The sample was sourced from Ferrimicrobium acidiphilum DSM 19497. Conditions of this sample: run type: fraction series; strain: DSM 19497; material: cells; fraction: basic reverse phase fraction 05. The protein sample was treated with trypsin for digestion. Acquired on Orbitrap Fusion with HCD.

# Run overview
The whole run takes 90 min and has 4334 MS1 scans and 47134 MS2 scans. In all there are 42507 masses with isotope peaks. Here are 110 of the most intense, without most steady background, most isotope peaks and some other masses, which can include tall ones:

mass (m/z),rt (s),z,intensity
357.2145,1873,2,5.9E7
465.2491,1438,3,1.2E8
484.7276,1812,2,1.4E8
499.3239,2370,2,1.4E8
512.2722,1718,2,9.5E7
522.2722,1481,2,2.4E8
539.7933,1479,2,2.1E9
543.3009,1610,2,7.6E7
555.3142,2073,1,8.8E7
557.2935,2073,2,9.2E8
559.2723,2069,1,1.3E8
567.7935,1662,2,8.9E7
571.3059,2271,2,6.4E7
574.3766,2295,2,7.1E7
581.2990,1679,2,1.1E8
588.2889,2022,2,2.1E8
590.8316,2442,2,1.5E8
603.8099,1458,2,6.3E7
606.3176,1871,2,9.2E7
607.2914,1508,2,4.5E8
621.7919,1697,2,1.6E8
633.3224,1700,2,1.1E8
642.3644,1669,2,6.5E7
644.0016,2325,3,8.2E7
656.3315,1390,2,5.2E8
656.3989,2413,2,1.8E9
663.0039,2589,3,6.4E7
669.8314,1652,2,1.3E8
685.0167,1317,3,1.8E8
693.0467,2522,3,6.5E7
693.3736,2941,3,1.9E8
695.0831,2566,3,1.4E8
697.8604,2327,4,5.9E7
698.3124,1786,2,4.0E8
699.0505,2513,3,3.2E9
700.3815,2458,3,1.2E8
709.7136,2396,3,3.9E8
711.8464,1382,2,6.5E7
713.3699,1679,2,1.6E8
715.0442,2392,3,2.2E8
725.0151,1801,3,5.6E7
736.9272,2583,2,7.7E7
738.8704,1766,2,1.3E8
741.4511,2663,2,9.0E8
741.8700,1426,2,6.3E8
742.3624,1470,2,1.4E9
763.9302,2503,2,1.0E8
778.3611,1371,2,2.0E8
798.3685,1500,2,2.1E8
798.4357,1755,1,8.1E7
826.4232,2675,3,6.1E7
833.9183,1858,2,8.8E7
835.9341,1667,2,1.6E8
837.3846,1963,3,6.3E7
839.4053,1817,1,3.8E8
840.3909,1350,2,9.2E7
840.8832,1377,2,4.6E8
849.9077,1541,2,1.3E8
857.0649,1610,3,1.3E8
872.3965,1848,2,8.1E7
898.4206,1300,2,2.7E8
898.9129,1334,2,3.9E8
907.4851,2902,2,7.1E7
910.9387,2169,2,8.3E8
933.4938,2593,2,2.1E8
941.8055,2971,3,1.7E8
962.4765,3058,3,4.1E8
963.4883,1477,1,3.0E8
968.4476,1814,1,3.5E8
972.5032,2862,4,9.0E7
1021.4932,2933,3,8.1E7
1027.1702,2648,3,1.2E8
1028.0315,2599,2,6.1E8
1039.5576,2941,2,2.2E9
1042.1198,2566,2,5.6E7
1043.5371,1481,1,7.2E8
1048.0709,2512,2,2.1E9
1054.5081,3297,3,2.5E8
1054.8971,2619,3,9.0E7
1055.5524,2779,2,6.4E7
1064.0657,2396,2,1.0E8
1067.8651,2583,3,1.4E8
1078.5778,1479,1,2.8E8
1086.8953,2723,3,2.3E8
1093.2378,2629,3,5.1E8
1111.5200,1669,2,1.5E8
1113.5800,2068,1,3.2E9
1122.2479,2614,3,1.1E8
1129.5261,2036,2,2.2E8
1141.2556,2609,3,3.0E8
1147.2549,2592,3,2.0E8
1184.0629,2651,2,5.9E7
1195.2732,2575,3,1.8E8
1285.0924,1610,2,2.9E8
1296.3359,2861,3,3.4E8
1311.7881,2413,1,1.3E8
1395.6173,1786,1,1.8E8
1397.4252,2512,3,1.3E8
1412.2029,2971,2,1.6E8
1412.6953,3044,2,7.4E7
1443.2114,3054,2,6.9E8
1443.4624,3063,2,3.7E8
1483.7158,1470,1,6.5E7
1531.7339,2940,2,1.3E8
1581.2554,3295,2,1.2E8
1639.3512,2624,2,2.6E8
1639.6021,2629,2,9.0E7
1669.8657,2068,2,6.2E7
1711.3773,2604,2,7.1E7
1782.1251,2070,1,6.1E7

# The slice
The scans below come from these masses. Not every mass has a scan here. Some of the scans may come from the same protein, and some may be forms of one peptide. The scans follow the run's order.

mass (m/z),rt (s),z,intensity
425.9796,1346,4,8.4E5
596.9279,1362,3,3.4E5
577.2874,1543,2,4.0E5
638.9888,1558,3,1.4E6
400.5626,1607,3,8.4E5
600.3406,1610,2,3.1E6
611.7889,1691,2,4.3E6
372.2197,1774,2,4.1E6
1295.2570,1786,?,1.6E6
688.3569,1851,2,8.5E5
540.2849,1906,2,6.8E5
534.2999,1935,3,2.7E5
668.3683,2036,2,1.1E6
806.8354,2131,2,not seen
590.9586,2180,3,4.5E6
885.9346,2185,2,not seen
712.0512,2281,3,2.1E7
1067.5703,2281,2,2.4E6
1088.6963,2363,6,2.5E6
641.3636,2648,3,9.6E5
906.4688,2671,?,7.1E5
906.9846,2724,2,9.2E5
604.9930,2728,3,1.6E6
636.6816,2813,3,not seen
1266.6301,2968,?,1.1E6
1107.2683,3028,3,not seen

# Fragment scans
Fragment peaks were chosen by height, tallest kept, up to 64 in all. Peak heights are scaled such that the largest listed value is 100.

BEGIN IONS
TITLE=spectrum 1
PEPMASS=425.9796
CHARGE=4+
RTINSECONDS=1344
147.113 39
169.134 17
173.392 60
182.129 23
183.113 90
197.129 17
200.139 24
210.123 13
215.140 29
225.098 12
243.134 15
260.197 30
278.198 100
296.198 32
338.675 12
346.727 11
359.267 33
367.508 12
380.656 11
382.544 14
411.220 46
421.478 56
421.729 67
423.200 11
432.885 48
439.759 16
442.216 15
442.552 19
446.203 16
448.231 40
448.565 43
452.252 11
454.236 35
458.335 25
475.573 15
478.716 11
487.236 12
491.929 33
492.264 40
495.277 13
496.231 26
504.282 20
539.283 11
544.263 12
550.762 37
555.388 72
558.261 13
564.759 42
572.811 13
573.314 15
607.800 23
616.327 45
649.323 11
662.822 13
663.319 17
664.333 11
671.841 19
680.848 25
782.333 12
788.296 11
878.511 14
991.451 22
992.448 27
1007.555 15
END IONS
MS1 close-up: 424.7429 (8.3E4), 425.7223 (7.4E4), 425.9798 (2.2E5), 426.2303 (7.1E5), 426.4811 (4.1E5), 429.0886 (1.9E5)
Peaks accounted for:
m/z 278.198: y5²⁺
m/z 555.388: y5
m/z 421.729: precursor-NH3⁴⁺
m/z 421.478: precursor-H2O⁴⁺
m/z 411.220: y11³⁺
m/z 616.327: y11²⁺
m/z 564.759: b10-H2O²⁺
m/z 492.264: y13³⁺ iso1
m/z 147.113: y1
m/z 454.236: y12³⁺
m/z 491.929: y13³⁺
m/z 359.267: y3
m/z 296.198: int. PVV
m/z 260.197: y2
m/z 215.140: int. LE-CO
m/z 992.448: b9-H2O iso1
m/z 496.231: b9-H2O²⁺
m/z 458.335: y4
m/z 680.848: y12²⁺
m/z 200.139: a2
m/z 991.451: b9-H2O
m/z 504.282: y9²⁺
m/z 671.841: y12-H2O²⁺
m/z 197.129: int. PV
m/z 663.319: b12-H2O²⁺ iso1
m/z 169.134: int. PV-CO
m/z 439.759: y8²⁺
m/z 1007.555: y9
m/z 573.314: y10²⁺ iso1
m/z 243.134: int. LE
m/z 878.511: y8
m/z 572.811: y10²⁺
m/z 495.277: y9-H2O²⁺
m/z 210.123: b2-H2O
m/z 662.822: b12-H2O²⁺
m/z 225.098: int. SH
m/z 338.675: b6-H2O²⁺
m/z 452.252: b4-H2O
m/z 346.727: y6²⁺
m/z 539.283: b5-H2O
Candidates:
#1 QVLESHEGEHPVVLK	very strong
From: DNA polymerase III subunit alpha (dnaE, A0A0D8FRC1)

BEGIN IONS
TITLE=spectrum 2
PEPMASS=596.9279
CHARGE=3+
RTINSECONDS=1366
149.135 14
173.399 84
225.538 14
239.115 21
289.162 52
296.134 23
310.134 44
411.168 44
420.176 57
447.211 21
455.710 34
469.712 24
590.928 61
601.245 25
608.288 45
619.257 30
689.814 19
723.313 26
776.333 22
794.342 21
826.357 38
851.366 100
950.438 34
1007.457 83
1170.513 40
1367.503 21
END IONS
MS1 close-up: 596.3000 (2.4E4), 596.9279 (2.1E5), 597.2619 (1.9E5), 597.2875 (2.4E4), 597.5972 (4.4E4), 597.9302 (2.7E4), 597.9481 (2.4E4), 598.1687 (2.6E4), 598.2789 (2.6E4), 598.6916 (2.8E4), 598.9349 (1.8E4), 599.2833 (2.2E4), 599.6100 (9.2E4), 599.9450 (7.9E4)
Peaks accounted for:
m/z 851.366: y8
m/z 1007.457: y10
m/z 590.928: precursor-H2O³⁺
m/z 420.176: b8²⁺
m/z 289.162: y2
m/z 608.288: y5
m/z 411.168: b4
m/z 310.134: b6²⁺
m/z 1170.513: y11
m/z 826.357: y16²⁺
m/z 950.438: y9
m/z 619.257: b6
m/z 723.313: y6
m/z 601.245: b6-H2O
m/z 469.712: b9²⁺
m/z 296.134: b3
m/z 776.333: y7-H2O
m/z 794.342: y7
m/z 239.115: b2
m/z 689.814: y13²⁺
Candidates:
#1 HTGDAHYGVGADFGDNR	very strong
From: Glycine/sarcosine N-methyltransferase (FEAC_15990, A0A0D8FTR3)

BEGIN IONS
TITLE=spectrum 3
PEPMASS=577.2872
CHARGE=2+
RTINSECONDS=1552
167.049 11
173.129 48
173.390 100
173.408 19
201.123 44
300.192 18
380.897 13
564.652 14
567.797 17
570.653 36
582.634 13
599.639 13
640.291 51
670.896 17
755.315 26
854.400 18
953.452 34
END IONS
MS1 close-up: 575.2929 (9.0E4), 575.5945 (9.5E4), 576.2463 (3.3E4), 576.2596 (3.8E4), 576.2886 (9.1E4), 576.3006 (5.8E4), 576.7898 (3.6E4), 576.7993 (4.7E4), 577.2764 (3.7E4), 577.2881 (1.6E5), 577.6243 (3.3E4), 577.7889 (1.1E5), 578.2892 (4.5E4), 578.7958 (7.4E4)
Peaks accounted for:
m/z 640.291: y6
m/z 173.129: a2
m/z 201.123: b2
m/z 953.452: y9
m/z 755.315: y7
m/z 300.192: b3
Candidates:
#1 TVVVDPAGVC[Carbamidomethyl]H	strong
From: Anthranilate synthase component 1 (trpE, A0A0D8FUL2)

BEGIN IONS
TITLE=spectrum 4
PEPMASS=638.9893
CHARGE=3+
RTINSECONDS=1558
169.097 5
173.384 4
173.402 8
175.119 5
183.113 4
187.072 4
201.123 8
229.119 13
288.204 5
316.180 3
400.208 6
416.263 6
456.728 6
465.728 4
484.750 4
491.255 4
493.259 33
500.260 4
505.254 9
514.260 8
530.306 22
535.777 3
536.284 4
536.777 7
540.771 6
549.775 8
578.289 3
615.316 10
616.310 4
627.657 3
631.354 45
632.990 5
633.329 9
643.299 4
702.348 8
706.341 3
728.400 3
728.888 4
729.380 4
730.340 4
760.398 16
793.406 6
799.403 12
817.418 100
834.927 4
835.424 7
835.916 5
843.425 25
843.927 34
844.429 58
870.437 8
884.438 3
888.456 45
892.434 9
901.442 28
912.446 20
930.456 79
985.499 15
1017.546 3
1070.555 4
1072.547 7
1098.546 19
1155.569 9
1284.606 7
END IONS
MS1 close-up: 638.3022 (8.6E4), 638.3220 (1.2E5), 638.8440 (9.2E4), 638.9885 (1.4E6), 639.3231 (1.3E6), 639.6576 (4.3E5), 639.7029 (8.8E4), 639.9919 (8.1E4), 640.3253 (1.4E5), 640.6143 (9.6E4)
Peaks accounted for:
m/z 817.418: y7
m/z 930.456: b8
m/z 844.429: y15²⁺ iso1
m/z 888.456: y8
m/z 631.354: y5
m/z 843.927: y15²⁺
m/z 493.259: y9²⁺
m/z 901.442: y16²⁺
m/z 843.425: b7
m/z 530.306: y4
m/z 912.446: b8-H2O
m/z 1098.546: b10
m/z 760.398: y6
m/z 985.499: y9
m/z 229.119: b2
m/z 799.403: y7-H2O
m/z 615.316: b5
m/z 1155.569: b11
m/z 633.329: precursor-H2O³⁺ iso1
m/z 892.434: y16-H2O²⁺
m/z 505.254: b9-H2O²⁺
m/z 514.260: b9²⁺
m/z 870.437: y8-H2O
m/z 201.123: a2
m/z 549.775: b10²⁺
m/z 1284.606: b12
m/z 835.424: y15-H2O²⁺ iso1
m/z 1072.547: y10
m/z 536.777: y10²⁺
m/z 793.406: y14²⁺
m/z 540.771: b10-H2O²⁺
m/z 456.728: b8-H2O²⁺
m/z 416.263: y3
m/z 400.208: y7-H2O²⁺
m/z 175.119: y1
m/z 169.097: int. PA
m/z 288.204: y2
m/z 632.990: precursor-H2O³⁺
m/z 465.728: b8²⁺
m/z 187.072: int. GE
m/z 1070.555: a10
m/z 834.927: y15-H2O²⁺
m/z 728.888: y13²⁺
m/z 484.750: y9-NH3²⁺
m/z 578.289: b11²⁺
m/z 728.400: b6
m/z 316.180: y5²⁺
Candidates:
#1 LDTERLDSPAGETNQLR	very strong
From: L-glutamate gamma-semialdehyde dehydrogenase (rocA2, A0A0D8FUP3)

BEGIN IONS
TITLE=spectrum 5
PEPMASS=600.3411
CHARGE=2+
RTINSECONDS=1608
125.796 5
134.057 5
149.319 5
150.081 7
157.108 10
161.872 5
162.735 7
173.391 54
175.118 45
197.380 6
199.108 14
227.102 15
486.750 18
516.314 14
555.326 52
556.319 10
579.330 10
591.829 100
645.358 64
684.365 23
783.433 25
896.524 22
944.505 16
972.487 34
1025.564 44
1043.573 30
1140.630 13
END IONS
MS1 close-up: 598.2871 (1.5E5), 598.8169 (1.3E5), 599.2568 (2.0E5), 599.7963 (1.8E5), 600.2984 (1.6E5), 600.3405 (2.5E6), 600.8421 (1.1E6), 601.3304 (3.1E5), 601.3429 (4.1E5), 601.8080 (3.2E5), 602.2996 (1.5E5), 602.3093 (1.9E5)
Peaks accounted for:
m/z 591.829: precursor-NH3²⁺
m/z 645.358: y5
m/z 555.326: b5
m/z 175.118: y1
m/z 1025.564: b9
m/z 1043.573: y9
m/z 783.433: b7
m/z 684.365: b6
m/z 896.524: b8
m/z 944.505: y8
m/z 516.314: y4
m/z 157.108: y1-H2O
Candidates:
#1 RVAIDEVIER	very strong
From: L-glutamate gamma-semialdehyde dehydrogenase (rocA2, A0A0D8FUP3)

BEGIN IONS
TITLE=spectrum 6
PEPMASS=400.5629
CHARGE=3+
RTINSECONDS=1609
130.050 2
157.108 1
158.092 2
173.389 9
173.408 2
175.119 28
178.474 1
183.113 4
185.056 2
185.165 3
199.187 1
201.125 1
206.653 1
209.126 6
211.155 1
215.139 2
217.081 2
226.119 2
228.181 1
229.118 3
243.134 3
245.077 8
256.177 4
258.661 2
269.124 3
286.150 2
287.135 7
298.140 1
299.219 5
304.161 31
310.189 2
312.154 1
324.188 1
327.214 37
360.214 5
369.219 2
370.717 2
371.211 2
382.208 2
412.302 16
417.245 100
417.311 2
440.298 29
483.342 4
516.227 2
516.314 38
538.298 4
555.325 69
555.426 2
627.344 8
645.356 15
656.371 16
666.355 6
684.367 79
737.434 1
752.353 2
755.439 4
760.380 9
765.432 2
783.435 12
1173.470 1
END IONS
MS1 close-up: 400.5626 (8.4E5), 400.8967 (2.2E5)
The same neutral mass as scan 5, at another charge and at about the same time. Recurring here: that scan's b5, b6, b7, y1, y4 and y5.
Peaks accounted for:
m/z 417.245: y3
m/z 684.367: b6
m/z 555.325: b5
m/z 516.314: y4
m/z 327.214: b3
m/z 304.161: y2
m/z 440.298: b4
m/z 175.119: y1
m/z 656.371: a6
m/z 412.302: a4
m/z 645.356: y5
m/z 783.435: b7
m/z 760.380: y6
m/z 245.077: int. DE
m/z 627.344: y5-H2O
m/z 287.135: y2-NH3
m/z 209.126: y3²⁺
m/z 666.355: b6-H2O
m/z 299.219: a3
m/z 256.177: b2
m/z 538.298: b5-NH3
m/z 755.439: a7
m/z 229.118: int. ID
m/z 243.134: int. IE
m/z 217.081: int. DE-CO
m/z 215.139: int. IE-CO
m/z 286.150: y2-H2O
m/z 765.432: b7-H2O
m/z 310.189: b3-NH3
m/z 258.661: y4²⁺
m/z 158.092: y1-NH3
m/z 228.181: a2
m/z 157.108: y1-H2O
m/z 201.125: int. ID-CO
Candidates:
#1 RVAIDEVIER	very strong
From: L-glutamate gamma-semialdehyde dehydrogenase (rocA2, A0A0D8FUP3)

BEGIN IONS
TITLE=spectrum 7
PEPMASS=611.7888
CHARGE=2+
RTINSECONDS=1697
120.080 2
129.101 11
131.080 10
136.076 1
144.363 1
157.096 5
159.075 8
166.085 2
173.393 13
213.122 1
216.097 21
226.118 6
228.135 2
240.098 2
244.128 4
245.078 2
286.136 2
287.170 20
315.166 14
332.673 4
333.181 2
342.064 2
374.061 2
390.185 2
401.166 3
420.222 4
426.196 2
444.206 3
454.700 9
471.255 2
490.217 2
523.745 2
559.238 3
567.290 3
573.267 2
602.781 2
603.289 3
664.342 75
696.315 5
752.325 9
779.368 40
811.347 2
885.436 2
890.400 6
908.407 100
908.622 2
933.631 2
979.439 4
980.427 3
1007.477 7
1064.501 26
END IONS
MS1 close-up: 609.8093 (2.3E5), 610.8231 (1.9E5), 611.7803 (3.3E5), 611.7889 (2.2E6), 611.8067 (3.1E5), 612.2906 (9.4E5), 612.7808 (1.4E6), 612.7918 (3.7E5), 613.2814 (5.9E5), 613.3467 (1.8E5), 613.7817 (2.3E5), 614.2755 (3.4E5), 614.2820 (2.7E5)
Peaks accounted for:
m/z 908.407: y8
m/z 664.342: y6
m/z 779.368: y7
m/z 1064.501: y10
m/z 216.097: b3
m/z 287.170: a4
m/z 315.166: b4
m/z 129.101: int. GV-CO
m/z 131.080: a2
m/z 454.700: y8²⁺
m/z 159.075: b2
m/z 1007.477: y9
m/z 890.400: b9
m/z 157.096: int. GV
m/z 332.673: y6²⁺
m/z 420.222: y4
m/z 401.166: int. GVED
m/z 559.238: b6
m/z 567.290: y5
m/z 444.206: b5
m/z 426.196: b5-H2O
m/z 602.781: precursor-H2O²⁺
m/z 523.745: y10-H2O²⁺
m/z 245.078: int. ED
m/z 390.185: y7²⁺
m/z 120.080: imm. F
m/z 228.135: int. AGV
Candidates:
#1 SAGVEDPFSSAR	very strong
From: Aclacinomycin methylesterase RdmC (rdmC, A0A0D8FR50)

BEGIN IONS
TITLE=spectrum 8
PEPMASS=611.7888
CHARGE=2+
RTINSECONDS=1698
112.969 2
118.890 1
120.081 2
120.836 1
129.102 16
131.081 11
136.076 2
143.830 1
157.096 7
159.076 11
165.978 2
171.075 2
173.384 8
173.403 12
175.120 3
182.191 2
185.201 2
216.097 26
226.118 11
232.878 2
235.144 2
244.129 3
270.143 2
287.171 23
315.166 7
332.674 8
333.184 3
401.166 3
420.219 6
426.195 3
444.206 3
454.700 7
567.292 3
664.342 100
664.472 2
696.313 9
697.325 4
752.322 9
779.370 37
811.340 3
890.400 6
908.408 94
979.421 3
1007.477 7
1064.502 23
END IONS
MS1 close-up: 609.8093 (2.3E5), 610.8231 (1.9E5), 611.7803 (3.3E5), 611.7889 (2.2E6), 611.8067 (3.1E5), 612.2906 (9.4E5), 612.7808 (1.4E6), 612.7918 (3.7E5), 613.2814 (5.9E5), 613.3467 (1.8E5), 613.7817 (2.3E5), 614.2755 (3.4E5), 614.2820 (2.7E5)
The same precursor as scan 7 and at about the same time. The peaks in common include scan 7's y5, y6, y6²⁺, y7, y8, y8²⁺, y9 and y10.
Peaks accounted for:
m/z 664.342: y6
m/z 908.408: y8
m/z 779.370: y7
m/z 216.097: b3
m/z 1064.502: y10
m/z 287.171: a4
m/z 129.102: int. GV-CO
m/z 159.076: b2
m/z 131.081: a2
m/z 332.674: y6²⁺
m/z 454.700: y8²⁺
m/z 315.166: b4
m/z 1007.477: y9
m/z 157.096: int. GV
m/z 420.219: y4
m/z 890.400: b9
m/z 444.206: b5
m/z 175.120: y1
m/z 567.292: y5
m/z 401.166: int. GVED
m/z 333.184: y3
m/z 426.195: b5-H2O
m/z 120.081: imm. F
Candidates:
#1 SAGVEDPFSSAR	very strong
From: Aclacinomycin methylesterase RdmC (rdmC, A0A0D8FR50)

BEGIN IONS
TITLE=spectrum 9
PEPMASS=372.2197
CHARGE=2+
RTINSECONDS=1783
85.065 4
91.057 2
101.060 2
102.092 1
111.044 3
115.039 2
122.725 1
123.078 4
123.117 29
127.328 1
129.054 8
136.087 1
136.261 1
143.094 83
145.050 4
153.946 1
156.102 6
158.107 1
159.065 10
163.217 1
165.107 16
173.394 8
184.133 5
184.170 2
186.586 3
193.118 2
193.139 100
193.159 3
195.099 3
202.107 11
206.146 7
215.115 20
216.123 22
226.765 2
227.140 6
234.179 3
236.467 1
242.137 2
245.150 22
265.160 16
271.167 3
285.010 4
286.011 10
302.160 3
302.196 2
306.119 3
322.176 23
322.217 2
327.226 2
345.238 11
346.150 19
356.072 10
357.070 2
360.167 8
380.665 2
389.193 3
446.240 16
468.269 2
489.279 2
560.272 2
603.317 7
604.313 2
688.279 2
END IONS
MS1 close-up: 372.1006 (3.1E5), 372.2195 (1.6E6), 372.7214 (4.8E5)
Peaks accounted for: none made
Candidates: no reliable match

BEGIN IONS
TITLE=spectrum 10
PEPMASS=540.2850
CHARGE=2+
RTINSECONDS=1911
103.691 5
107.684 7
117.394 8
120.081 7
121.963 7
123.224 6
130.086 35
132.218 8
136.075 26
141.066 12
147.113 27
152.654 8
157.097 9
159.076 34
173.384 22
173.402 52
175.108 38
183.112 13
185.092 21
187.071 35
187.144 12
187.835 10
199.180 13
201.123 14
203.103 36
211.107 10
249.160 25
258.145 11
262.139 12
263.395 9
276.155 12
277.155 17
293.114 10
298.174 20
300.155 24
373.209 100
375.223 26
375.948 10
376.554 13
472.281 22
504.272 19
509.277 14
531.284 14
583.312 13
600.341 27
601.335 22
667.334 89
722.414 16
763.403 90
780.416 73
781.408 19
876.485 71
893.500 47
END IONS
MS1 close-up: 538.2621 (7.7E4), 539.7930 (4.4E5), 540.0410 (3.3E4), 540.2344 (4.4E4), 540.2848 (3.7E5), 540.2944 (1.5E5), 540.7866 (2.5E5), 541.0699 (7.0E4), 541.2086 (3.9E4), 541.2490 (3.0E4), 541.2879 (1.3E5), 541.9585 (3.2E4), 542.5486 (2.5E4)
Peaks accounted for:
m/z 667.334: y5
m/z 780.416: y6
m/z 876.485: y7-NH3
m/z 893.500: y7
m/z 130.086: y1-NH3
m/z 187.071: b2
m/z 159.076: a2
m/z 147.113: y1
m/z 136.075: imm. Y
m/z 375.223: y3
m/z 249.160: int. LY-CO
m/z 300.155: b3
m/z 504.272: y4
m/z 277.155: int. LY
m/z 531.284: precursor-H2O²⁺
m/z 262.139: y2
m/z 293.114: int. YE
Candidates:
#1 GELLYEIDK	very strong
From: cAMP receptor protein (crp, A0A0D8FV56)

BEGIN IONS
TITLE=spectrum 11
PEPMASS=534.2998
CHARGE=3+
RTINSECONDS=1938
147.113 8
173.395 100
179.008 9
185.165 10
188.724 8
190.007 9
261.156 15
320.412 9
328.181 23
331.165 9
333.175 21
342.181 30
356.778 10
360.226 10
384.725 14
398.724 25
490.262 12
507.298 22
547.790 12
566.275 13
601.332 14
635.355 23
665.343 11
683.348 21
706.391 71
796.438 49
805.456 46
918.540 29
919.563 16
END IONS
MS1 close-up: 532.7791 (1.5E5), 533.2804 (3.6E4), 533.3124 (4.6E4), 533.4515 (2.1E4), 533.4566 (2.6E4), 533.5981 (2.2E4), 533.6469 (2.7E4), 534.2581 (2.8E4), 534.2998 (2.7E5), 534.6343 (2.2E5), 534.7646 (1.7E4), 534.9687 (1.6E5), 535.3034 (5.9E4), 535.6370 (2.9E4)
Peaks accounted for:
m/z 706.391: y6
m/z 796.438: b7
m/z 805.456: y7
m/z 342.181: b6²⁺
m/z 918.540: y8
m/z 398.724: b7²⁺
m/z 635.355: y5
m/z 507.298: y4
m/z 333.175: b6-H2O²⁺
m/z 683.348: b6
m/z 261.156: y2
m/z 566.275: b5-H2O
m/z 490.262: y4-NH3
m/z 665.343: b6-H2O
m/z 360.226: y3
m/z 147.113: y1
Candidates:
#1 PVYHSVLVAQFVNK	very strong
From: Small ribosomal subunit protein uS7 (rpsG, A0A0D8FWS8)

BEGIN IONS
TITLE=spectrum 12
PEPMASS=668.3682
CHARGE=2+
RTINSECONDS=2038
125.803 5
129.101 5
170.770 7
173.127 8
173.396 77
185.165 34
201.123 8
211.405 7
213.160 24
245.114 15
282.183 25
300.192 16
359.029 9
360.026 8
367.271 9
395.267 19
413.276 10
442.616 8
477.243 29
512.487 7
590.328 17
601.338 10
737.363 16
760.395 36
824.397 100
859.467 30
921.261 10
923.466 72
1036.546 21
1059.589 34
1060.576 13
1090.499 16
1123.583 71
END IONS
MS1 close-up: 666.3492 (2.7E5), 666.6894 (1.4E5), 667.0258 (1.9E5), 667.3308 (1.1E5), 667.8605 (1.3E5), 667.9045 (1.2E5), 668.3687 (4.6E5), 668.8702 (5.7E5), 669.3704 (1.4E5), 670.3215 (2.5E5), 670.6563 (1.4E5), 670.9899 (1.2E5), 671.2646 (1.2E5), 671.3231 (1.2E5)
Peaks accounted for:
m/z 824.397: y8
m/z 923.466: y9
m/z 1123.583: y11
m/z 760.395: y8-CH4SO
m/z 185.165: a2
m/z 1059.589: y11-CH4SO
m/z 859.467: y9-CH4SO
m/z 477.243: y5
m/z 282.183: b3-H2O
m/z 213.160: b2
m/z 1036.546: y10
m/z 395.267: b4-H2O
m/z 590.328: y6
m/z 300.192: b3
m/z 737.363: y7
m/z 413.276: b4
m/z 201.123: int. LS
m/z 173.127: int. LS-CO
Candidates:
#1 VLSIVSM[Oxidation]LGSTGR	very strong
From: Aclacinomycin methylesterase RdmC (rdmC, A0A0D8FR50)

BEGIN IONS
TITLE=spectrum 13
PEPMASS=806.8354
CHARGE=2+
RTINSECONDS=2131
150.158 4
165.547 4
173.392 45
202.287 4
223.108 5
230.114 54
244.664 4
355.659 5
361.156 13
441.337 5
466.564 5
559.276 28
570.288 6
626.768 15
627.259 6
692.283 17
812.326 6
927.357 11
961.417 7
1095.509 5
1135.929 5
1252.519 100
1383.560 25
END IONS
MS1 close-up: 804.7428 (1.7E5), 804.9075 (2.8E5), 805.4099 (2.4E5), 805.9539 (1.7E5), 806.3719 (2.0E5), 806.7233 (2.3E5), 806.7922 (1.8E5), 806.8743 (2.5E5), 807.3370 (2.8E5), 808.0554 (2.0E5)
Peaks accounted for:
m/z 1252.519: y10
m/z 230.114: b2
m/z 1383.560: y11
m/z 692.283: y11²⁺
m/z 626.768: y10²⁺
m/z 361.156: b3
m/z 927.357: y7
m/z 812.326: y6
Candidates:
#1 TQMPDIDMDFDER	strong
From: DNA polymerase III subunit alpha (dnaE, A0A0D8FRC1)

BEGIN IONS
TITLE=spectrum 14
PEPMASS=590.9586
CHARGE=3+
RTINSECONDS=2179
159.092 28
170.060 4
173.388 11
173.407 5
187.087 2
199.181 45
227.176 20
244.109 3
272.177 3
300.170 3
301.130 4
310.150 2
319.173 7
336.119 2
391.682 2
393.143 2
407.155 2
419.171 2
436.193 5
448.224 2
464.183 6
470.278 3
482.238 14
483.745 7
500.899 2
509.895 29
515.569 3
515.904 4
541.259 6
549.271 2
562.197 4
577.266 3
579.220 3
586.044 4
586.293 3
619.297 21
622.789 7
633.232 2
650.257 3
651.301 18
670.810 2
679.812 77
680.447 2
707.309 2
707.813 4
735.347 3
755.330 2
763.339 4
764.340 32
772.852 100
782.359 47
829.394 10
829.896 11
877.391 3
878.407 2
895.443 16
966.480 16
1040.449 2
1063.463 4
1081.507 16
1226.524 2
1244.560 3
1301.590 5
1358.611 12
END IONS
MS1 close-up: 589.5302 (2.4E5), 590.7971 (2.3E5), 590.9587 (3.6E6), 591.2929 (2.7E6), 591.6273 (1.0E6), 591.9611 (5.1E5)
Peaks accounted for:
m/z 772.852: y13²⁺
m/z 679.812: y12²⁺
m/z 782.359: y6
m/z 199.181: a2
m/z 159.092: imm. W
m/z 619.297: y5
m/z 227.176: b2
m/z 651.301: y11²⁺
m/z 895.443: y7
m/z 966.480: y8
m/z 1081.507: y9
m/z 482.238: y4
m/z 1358.611: y12
m/z 829.896: y14²⁺ iso1
m/z 829.394: y14²⁺
m/z 319.173: y3
m/z 483.745: y8²⁺
m/z 622.789: y10²⁺
m/z 541.259: y9²⁺
m/z 1301.590: y11
m/z 301.130: int. YH
m/z 515.904: y13³⁺ iso1
m/z 272.177: int. LW-CO
m/z 515.569: y13³⁺
m/z 300.170: int. LW
m/z 244.109: int. WG
m/z 470.278: b4
m/z 1244.560: y10
m/z 393.143: int. GGYD
m/z 670.810: y12-H2O²⁺
m/z 391.682: y6²⁺
m/z 407.155: int. GYDA
m/z 336.119: int. GYD
m/z 448.224: y7²⁺
m/z 310.150: y5²⁺
Candidates:
#1 ILWGGYDAIYHYGSR	very strong
From: Gamma-glutamylputrescine oxidoreductase (puuB2, A0A0D8FXG9)

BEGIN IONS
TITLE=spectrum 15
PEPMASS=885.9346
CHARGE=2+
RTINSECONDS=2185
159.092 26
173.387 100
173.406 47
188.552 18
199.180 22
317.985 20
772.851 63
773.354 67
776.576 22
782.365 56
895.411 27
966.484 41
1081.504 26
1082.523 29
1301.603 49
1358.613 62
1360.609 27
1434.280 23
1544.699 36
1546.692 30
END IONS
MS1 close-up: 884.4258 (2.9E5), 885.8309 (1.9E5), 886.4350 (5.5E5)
Same neutral mass as scan 14, at another charge and at about the same time. The peaks in common include that scan's y6, y8, y9, y11, y12 and y13²⁺.
Peaks accounted for:
m/z 773.354: y13²⁺ iso1
m/z 772.851: y13²⁺
m/z 1358.613: y12
m/z 782.365: y6
m/z 1301.603: y11
m/z 966.484: y8
m/z 1544.699: y13
m/z 159.092: imm. W
m/z 1081.504: y9
m/z 199.180: a2
Candidates:
#1 ILWGGYDAIYHYGSR	strong
From: Gamma-glutamylputrescine oxidoreductase (puuB2, A0A0D8FXG9)

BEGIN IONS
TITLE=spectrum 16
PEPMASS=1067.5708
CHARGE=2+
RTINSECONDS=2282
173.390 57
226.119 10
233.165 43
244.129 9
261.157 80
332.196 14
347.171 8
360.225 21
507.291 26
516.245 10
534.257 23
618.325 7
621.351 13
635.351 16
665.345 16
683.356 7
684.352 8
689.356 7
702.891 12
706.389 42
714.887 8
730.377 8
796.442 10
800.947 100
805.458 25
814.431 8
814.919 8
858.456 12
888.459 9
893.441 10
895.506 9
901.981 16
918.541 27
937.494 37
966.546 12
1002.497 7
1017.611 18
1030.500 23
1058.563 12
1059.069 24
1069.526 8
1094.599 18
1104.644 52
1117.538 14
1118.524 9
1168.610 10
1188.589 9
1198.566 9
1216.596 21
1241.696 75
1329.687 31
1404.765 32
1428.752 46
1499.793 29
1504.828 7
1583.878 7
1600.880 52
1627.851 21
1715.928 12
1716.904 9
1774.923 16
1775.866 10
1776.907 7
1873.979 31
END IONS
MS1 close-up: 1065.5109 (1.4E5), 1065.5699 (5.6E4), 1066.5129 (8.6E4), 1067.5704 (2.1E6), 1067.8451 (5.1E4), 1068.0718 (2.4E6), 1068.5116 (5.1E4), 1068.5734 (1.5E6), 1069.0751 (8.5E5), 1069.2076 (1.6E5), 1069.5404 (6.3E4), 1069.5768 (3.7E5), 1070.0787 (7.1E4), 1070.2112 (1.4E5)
Relative to scan 11, this peptide measures about 533.25 Da heavier. Recurring here: that scan's y3, y4, y5, y6, y7 and y8. Shifted by that mass, divided by the ion's charge: that scan's b6 to 1216.596 (b11 here), b7 to 1329.687 (b12 here), b7²⁺ to 665.345 (b12²⁺ here).
Peaks accounted for:
m/z 800.947: y14²⁺
m/z 261.157: b2
m/z 1241.696: y11
m/z 1600.880: y14
m/z 1104.644: y10
m/z 1428.752: b13
m/z 233.165: a2
m/z 706.389: y6
m/z 937.494: b17²⁺
m/z 1404.765: y12
m/z 1329.687: b12
m/z 1873.979: b17
m/z 1499.793: b14
m/z 918.541: y8
m/z 507.291: y4
m/z 805.458: y7
m/z 1059.069: precursor-NH3²⁺
m/z 1030.500: b9
m/z 534.257: b5
m/z 360.225: y3
m/z 1627.851: b15
m/z 1216.596: b11
m/z 1017.611: y9
m/z 635.351: y5
m/z 901.981: y16²⁺
m/z 665.345: b12²⁺
m/z 1774.923: b16
m/z 332.196: b3
m/z 1117.538: b10
m/z 621.351: y11²⁺
m/z 702.891: y12²⁺
m/z 858.456: y15²⁺
m/z 1715.928: y15
m/z 1058.563: precursor-H2O²⁺
m/z 893.441: b8
m/z 516.245: b5-H2O
m/z 244.129: y2-NH3
m/z 730.377: b7
m/z 714.887: b13²⁺
m/z 814.431: b15²⁺
m/z 347.171: int. AQF
m/z 689.356: y6-NH3
m/z 1583.878: y14-NH3
m/z 683.356: int. PVYHSV
m/z 618.325: y5-NH3
Candidates:
#1 FIASDPVYHSVLVAQFVNK	very strong
From: Small ribosomal subunit protein uS7 (rpsG, A0A0D8FWS8)

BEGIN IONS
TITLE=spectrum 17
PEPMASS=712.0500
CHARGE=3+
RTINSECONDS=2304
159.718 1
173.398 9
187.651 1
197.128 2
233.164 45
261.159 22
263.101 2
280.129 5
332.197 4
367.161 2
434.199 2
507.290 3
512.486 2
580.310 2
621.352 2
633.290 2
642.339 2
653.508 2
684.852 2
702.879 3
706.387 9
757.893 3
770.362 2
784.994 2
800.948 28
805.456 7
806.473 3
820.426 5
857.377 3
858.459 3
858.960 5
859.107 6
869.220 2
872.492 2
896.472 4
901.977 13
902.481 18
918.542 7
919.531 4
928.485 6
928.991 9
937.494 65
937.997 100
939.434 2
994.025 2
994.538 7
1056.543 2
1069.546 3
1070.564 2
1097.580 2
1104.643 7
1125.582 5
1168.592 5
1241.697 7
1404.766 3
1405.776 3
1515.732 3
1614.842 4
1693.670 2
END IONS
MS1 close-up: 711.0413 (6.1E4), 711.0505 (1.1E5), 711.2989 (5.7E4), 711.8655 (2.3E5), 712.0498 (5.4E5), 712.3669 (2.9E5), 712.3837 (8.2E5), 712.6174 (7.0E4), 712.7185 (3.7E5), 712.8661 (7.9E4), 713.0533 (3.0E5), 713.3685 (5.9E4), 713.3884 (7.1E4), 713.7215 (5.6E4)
Same neutral mass as scan 16, at another charge and at about the same time. Shared peaks include scan 16's y10, y11, y11²⁺, y12, y12²⁺, y14²⁺, y15²⁺ and y16²⁺.
Peaks accounted for:
m/z 937.997: b17²⁺ iso1
m/z 937.494: b17²⁺
m/z 233.164: a2
m/z 800.948: y14²⁺
m/z 261.159: b2
m/z 902.481: y16²⁺ iso1
m/z 901.977: y16²⁺
m/z 928.991: b17-NH3²⁺
m/z 706.387: y6
m/z 805.456: y7
m/z 1104.643: y10
m/z 918.542: y8
m/z 1241.697: y11
m/z 928.485: b17-H2O²⁺
m/z 858.960: y15²⁺ iso1
m/z 332.197: b3
m/z 702.879: y12²⁺
m/z 1405.776: y12 iso1
m/z 1404.766: y12
m/z 507.290: y4
m/z 858.459: y15²⁺
m/z 994.025: y18²⁺
m/z 621.352: y11²⁺
m/z 197.128: int. PV
Candidates:
#1 FIASDPVYHSVLVAQFVNK	very strong
From: Small ribosomal subunit protein uS7 (rpsG, A0A0D8FWS8)

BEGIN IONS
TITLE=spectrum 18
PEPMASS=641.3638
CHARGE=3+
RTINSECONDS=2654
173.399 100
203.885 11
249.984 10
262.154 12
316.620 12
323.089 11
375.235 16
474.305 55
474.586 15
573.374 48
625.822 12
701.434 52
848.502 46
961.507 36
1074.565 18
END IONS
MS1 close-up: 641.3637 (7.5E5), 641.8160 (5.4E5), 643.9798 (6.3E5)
Peaks accounted for:
m/z 474.305: y4
m/z 701.434: y6
m/z 573.374: y5
m/z 848.502: y7
m/z 961.507: b9
m/z 375.235: y3
m/z 262.154: y2
Candidates:
#1 AKEYILAGDIFQVVLSR	strong
From: Anthranilate synthase component 1 (trpE, A0A0D8FUL2)

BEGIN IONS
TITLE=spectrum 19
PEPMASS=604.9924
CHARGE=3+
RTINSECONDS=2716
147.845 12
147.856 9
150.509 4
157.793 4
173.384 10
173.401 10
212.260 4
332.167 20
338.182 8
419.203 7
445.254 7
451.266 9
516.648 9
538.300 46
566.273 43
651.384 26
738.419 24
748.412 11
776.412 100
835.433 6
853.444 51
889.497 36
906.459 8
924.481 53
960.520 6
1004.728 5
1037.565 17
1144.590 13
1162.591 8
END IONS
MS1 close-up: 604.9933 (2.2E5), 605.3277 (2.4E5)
Peaks accounted for:
m/z 776.412: b6
m/z 924.481: y8
m/z 853.444: y7
m/z 538.300: y4
m/z 566.273: b4
m/z 889.497: b7
m/z 651.384: y5
m/z 738.419: y6
m/z 332.167: b5²⁺
m/z 1037.565: y9
m/z 1144.590: b10-H2O
m/z 748.412: a6
m/z 451.266: y3
m/z 1162.591: b10
m/z 338.182: y2
m/z 419.203: b3
m/z 445.254: b7²⁺
m/z 835.433: y7-H2O
Candidates:
#1 RFDFPLLADSLSLYR	very strong
From: Anthranilate synthase component 1 (trpE, A0A0D8FUL2)

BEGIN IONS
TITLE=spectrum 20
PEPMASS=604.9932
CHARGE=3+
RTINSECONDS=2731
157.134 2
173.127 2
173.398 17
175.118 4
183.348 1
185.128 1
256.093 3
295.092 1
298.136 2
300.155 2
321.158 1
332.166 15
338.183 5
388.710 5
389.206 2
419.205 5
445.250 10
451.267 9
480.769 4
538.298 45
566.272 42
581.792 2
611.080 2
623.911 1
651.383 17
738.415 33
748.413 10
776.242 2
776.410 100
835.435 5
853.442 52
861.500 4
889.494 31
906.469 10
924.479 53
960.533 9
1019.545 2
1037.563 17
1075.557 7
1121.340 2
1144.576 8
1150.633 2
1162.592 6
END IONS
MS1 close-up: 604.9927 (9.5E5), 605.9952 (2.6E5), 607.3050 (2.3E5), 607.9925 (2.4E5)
Same precursor as scan 19 and at about the same time. Recurring here: scan 19's y2, y3, y4, y5, y6, y7, y8 and y9.
Peaks accounted for:
m/z 776.410: b6
m/z 924.479: y8
m/z 853.442: y7
m/z 538.298: y4
m/z 566.272: b4
m/z 738.415: y6
m/z 889.494: b7
m/z 1037.563: y9
m/z 651.383: y5
m/z 332.166: b5²⁺
m/z 445.250: b7²⁺
m/z 748.413: a6
m/z 906.469: y8-H2O
m/z 451.267: y3
m/z 960.533: b8
m/z 1144.576: b10-H2O
m/z 1075.557: b9
m/z 1162.592: b10
m/z 388.710: b6²⁺
m/z 419.205: b3
m/z 338.183: y2
m/z 835.435: y7-H2O
m/z 480.769: b8²⁺
m/z 175.118: y1
m/z 861.500: a7
m/z 300.155: int. LAD
m/z 157.134: int. LA-CO
m/z 1019.545: y9-H2O
m/z 321.158: y2-NH3
m/z 185.128: int. LA
Candidates:
#1 RFDFPLLADSLSLYR	very strong
From: Anthranilate synthase component 1 (trpE, A0A0D8FUL2)

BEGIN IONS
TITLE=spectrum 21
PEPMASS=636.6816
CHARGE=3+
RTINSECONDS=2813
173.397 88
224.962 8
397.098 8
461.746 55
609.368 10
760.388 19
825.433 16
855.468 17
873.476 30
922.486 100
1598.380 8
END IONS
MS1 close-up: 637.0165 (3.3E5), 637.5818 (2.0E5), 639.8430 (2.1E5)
Peaks accounted for:
m/z 922.486: y8
m/z 461.746: y8²⁺
m/z 873.476: b8
m/z 760.388: b7
m/z 855.468: b8-H2O
m/z 825.433: y7
m/z 609.368: int. PVGELL
Candidates:
#1 IYTPVGELLPGMSYLVR	strong
From: L-glutamate gamma-semialdehyde dehydrogenase (rocA2, A0A0D8FUP3)

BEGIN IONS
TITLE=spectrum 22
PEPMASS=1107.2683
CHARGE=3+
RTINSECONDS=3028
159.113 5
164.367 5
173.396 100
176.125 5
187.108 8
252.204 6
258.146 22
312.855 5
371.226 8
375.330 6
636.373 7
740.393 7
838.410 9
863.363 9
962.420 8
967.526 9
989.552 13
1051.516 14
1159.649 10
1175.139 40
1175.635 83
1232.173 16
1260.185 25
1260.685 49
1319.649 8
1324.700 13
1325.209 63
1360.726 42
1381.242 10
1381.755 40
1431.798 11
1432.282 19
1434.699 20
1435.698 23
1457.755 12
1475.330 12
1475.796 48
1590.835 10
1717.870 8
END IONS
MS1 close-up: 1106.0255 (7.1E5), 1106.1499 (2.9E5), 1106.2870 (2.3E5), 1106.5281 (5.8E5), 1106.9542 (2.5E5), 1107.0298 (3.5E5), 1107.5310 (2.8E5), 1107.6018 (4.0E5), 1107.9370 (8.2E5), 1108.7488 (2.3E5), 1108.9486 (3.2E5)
Peaks accounted for:
m/z 1175.635: y23²⁺ iso1
m/z 1260.685: y25²⁺ iso1
m/z 1360.726: y13
m/z 1175.139: y23²⁺
m/z 1260.185: y25²⁺
m/z 258.146: b3
m/z 1051.516: y10
m/z 1324.700: y26²⁺
m/z 1457.755: y14-H2O
m/z 1431.798: y28²⁺
m/z 1381.242: y27²⁺
m/z 838.410: y8
m/z 187.108: b2
m/z 371.226: b4
m/z 159.113: a2
Candidates:
#1 SVALSTLEGLPSLVVHGAIDPLVNVSGGVDTFR	strong
From: Aclacinomycin methylesterase RdmC (rdmC, A0A0D8FR50)

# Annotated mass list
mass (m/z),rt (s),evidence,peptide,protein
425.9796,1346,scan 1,QVLESHEGEHPVVLK,dnaE
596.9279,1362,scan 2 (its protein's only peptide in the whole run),HTGDAHYGVGADFGDNR,Glycine/sarcosine N-methyltransferase (A0A0D8FTR3) (rests on one peptide)
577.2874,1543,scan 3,TVVVDPAGVC[Carbamidomethyl]H,trpE
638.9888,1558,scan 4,LDTERLDSPAGETNQLR,rocA2
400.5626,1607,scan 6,RVAIDEVIER,rocA2
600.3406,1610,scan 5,RVAIDEVIER,rocA2
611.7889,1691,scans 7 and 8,SAGVEDPFSSAR,rdmC
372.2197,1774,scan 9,no label,-
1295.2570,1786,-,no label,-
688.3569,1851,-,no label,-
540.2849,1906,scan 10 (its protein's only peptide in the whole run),GELLYEIDK,crp (rests on one peptide)
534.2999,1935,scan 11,PVYHSVLVAQFVNK,rpsG
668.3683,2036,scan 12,VLSIVSM[Oxidation]LGSTGR,rdmC
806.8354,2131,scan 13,TQMPDIDMDFDER,dnaE
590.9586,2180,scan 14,ILWGGYDAIYHYGSR,puuB2
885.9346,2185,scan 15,ILWGGYDAIYHYGSR,puuB2
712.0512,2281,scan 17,FIASDPVYHSVLVAQFVNK,rpsG
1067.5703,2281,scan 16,FIASDPVYHSVLVAQFVNK,rpsG
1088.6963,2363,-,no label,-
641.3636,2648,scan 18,AKEYILAGDIFQVVLSR,trpE
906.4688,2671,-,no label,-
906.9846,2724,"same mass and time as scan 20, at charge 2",RFDFPLLADSLSLYR,trpE
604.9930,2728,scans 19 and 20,RFDFPLLADSLSLYR,trpE
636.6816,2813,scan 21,IYTPVGELLPGMSYLVR,rocA2
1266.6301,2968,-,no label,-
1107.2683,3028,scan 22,SVALSTLEGLPSLVVHGAIDPLVNVSGGVDTFR,rdmC

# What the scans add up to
- Scans 1 and 13: 2 peptides of DNA polymerase III subunit alpha (dnaE, A0A0D8FRC1). These scans cover residues 414-426 and 1138-1152 of its 1186 residues.
- Scans 3, 18, 19 and 20: 3 peptides of Anthranilate synthase component 1 (trpE, A0A0D8FUL2). These scans cover residues 234-265 and 446-456 of its 500 residues.
- Scans 4, 5, 6 and 21: 3 peptides of L-glutamate gamma-semialdehyde dehydrogenase (rocA2, A0A0D8FUP3). These scans cover residues 209-218, 401-417 and 610-626 of its 984 residues.
- Scans 7, 8, 12 and 22: 3 peptides of Aclacinomycin methylesterase RdmC (rdmC, A0A0D8FR50). These scans cover residues 129-141, 193-204 and 216-248 of its 286 residues.
- Scans 11, 16 and 17: 2 peptides of Small ribosomal subunit protein uS7 (rpsG, A0A0D8FWS8). These scans cover residues 11-29 of its 156 residues.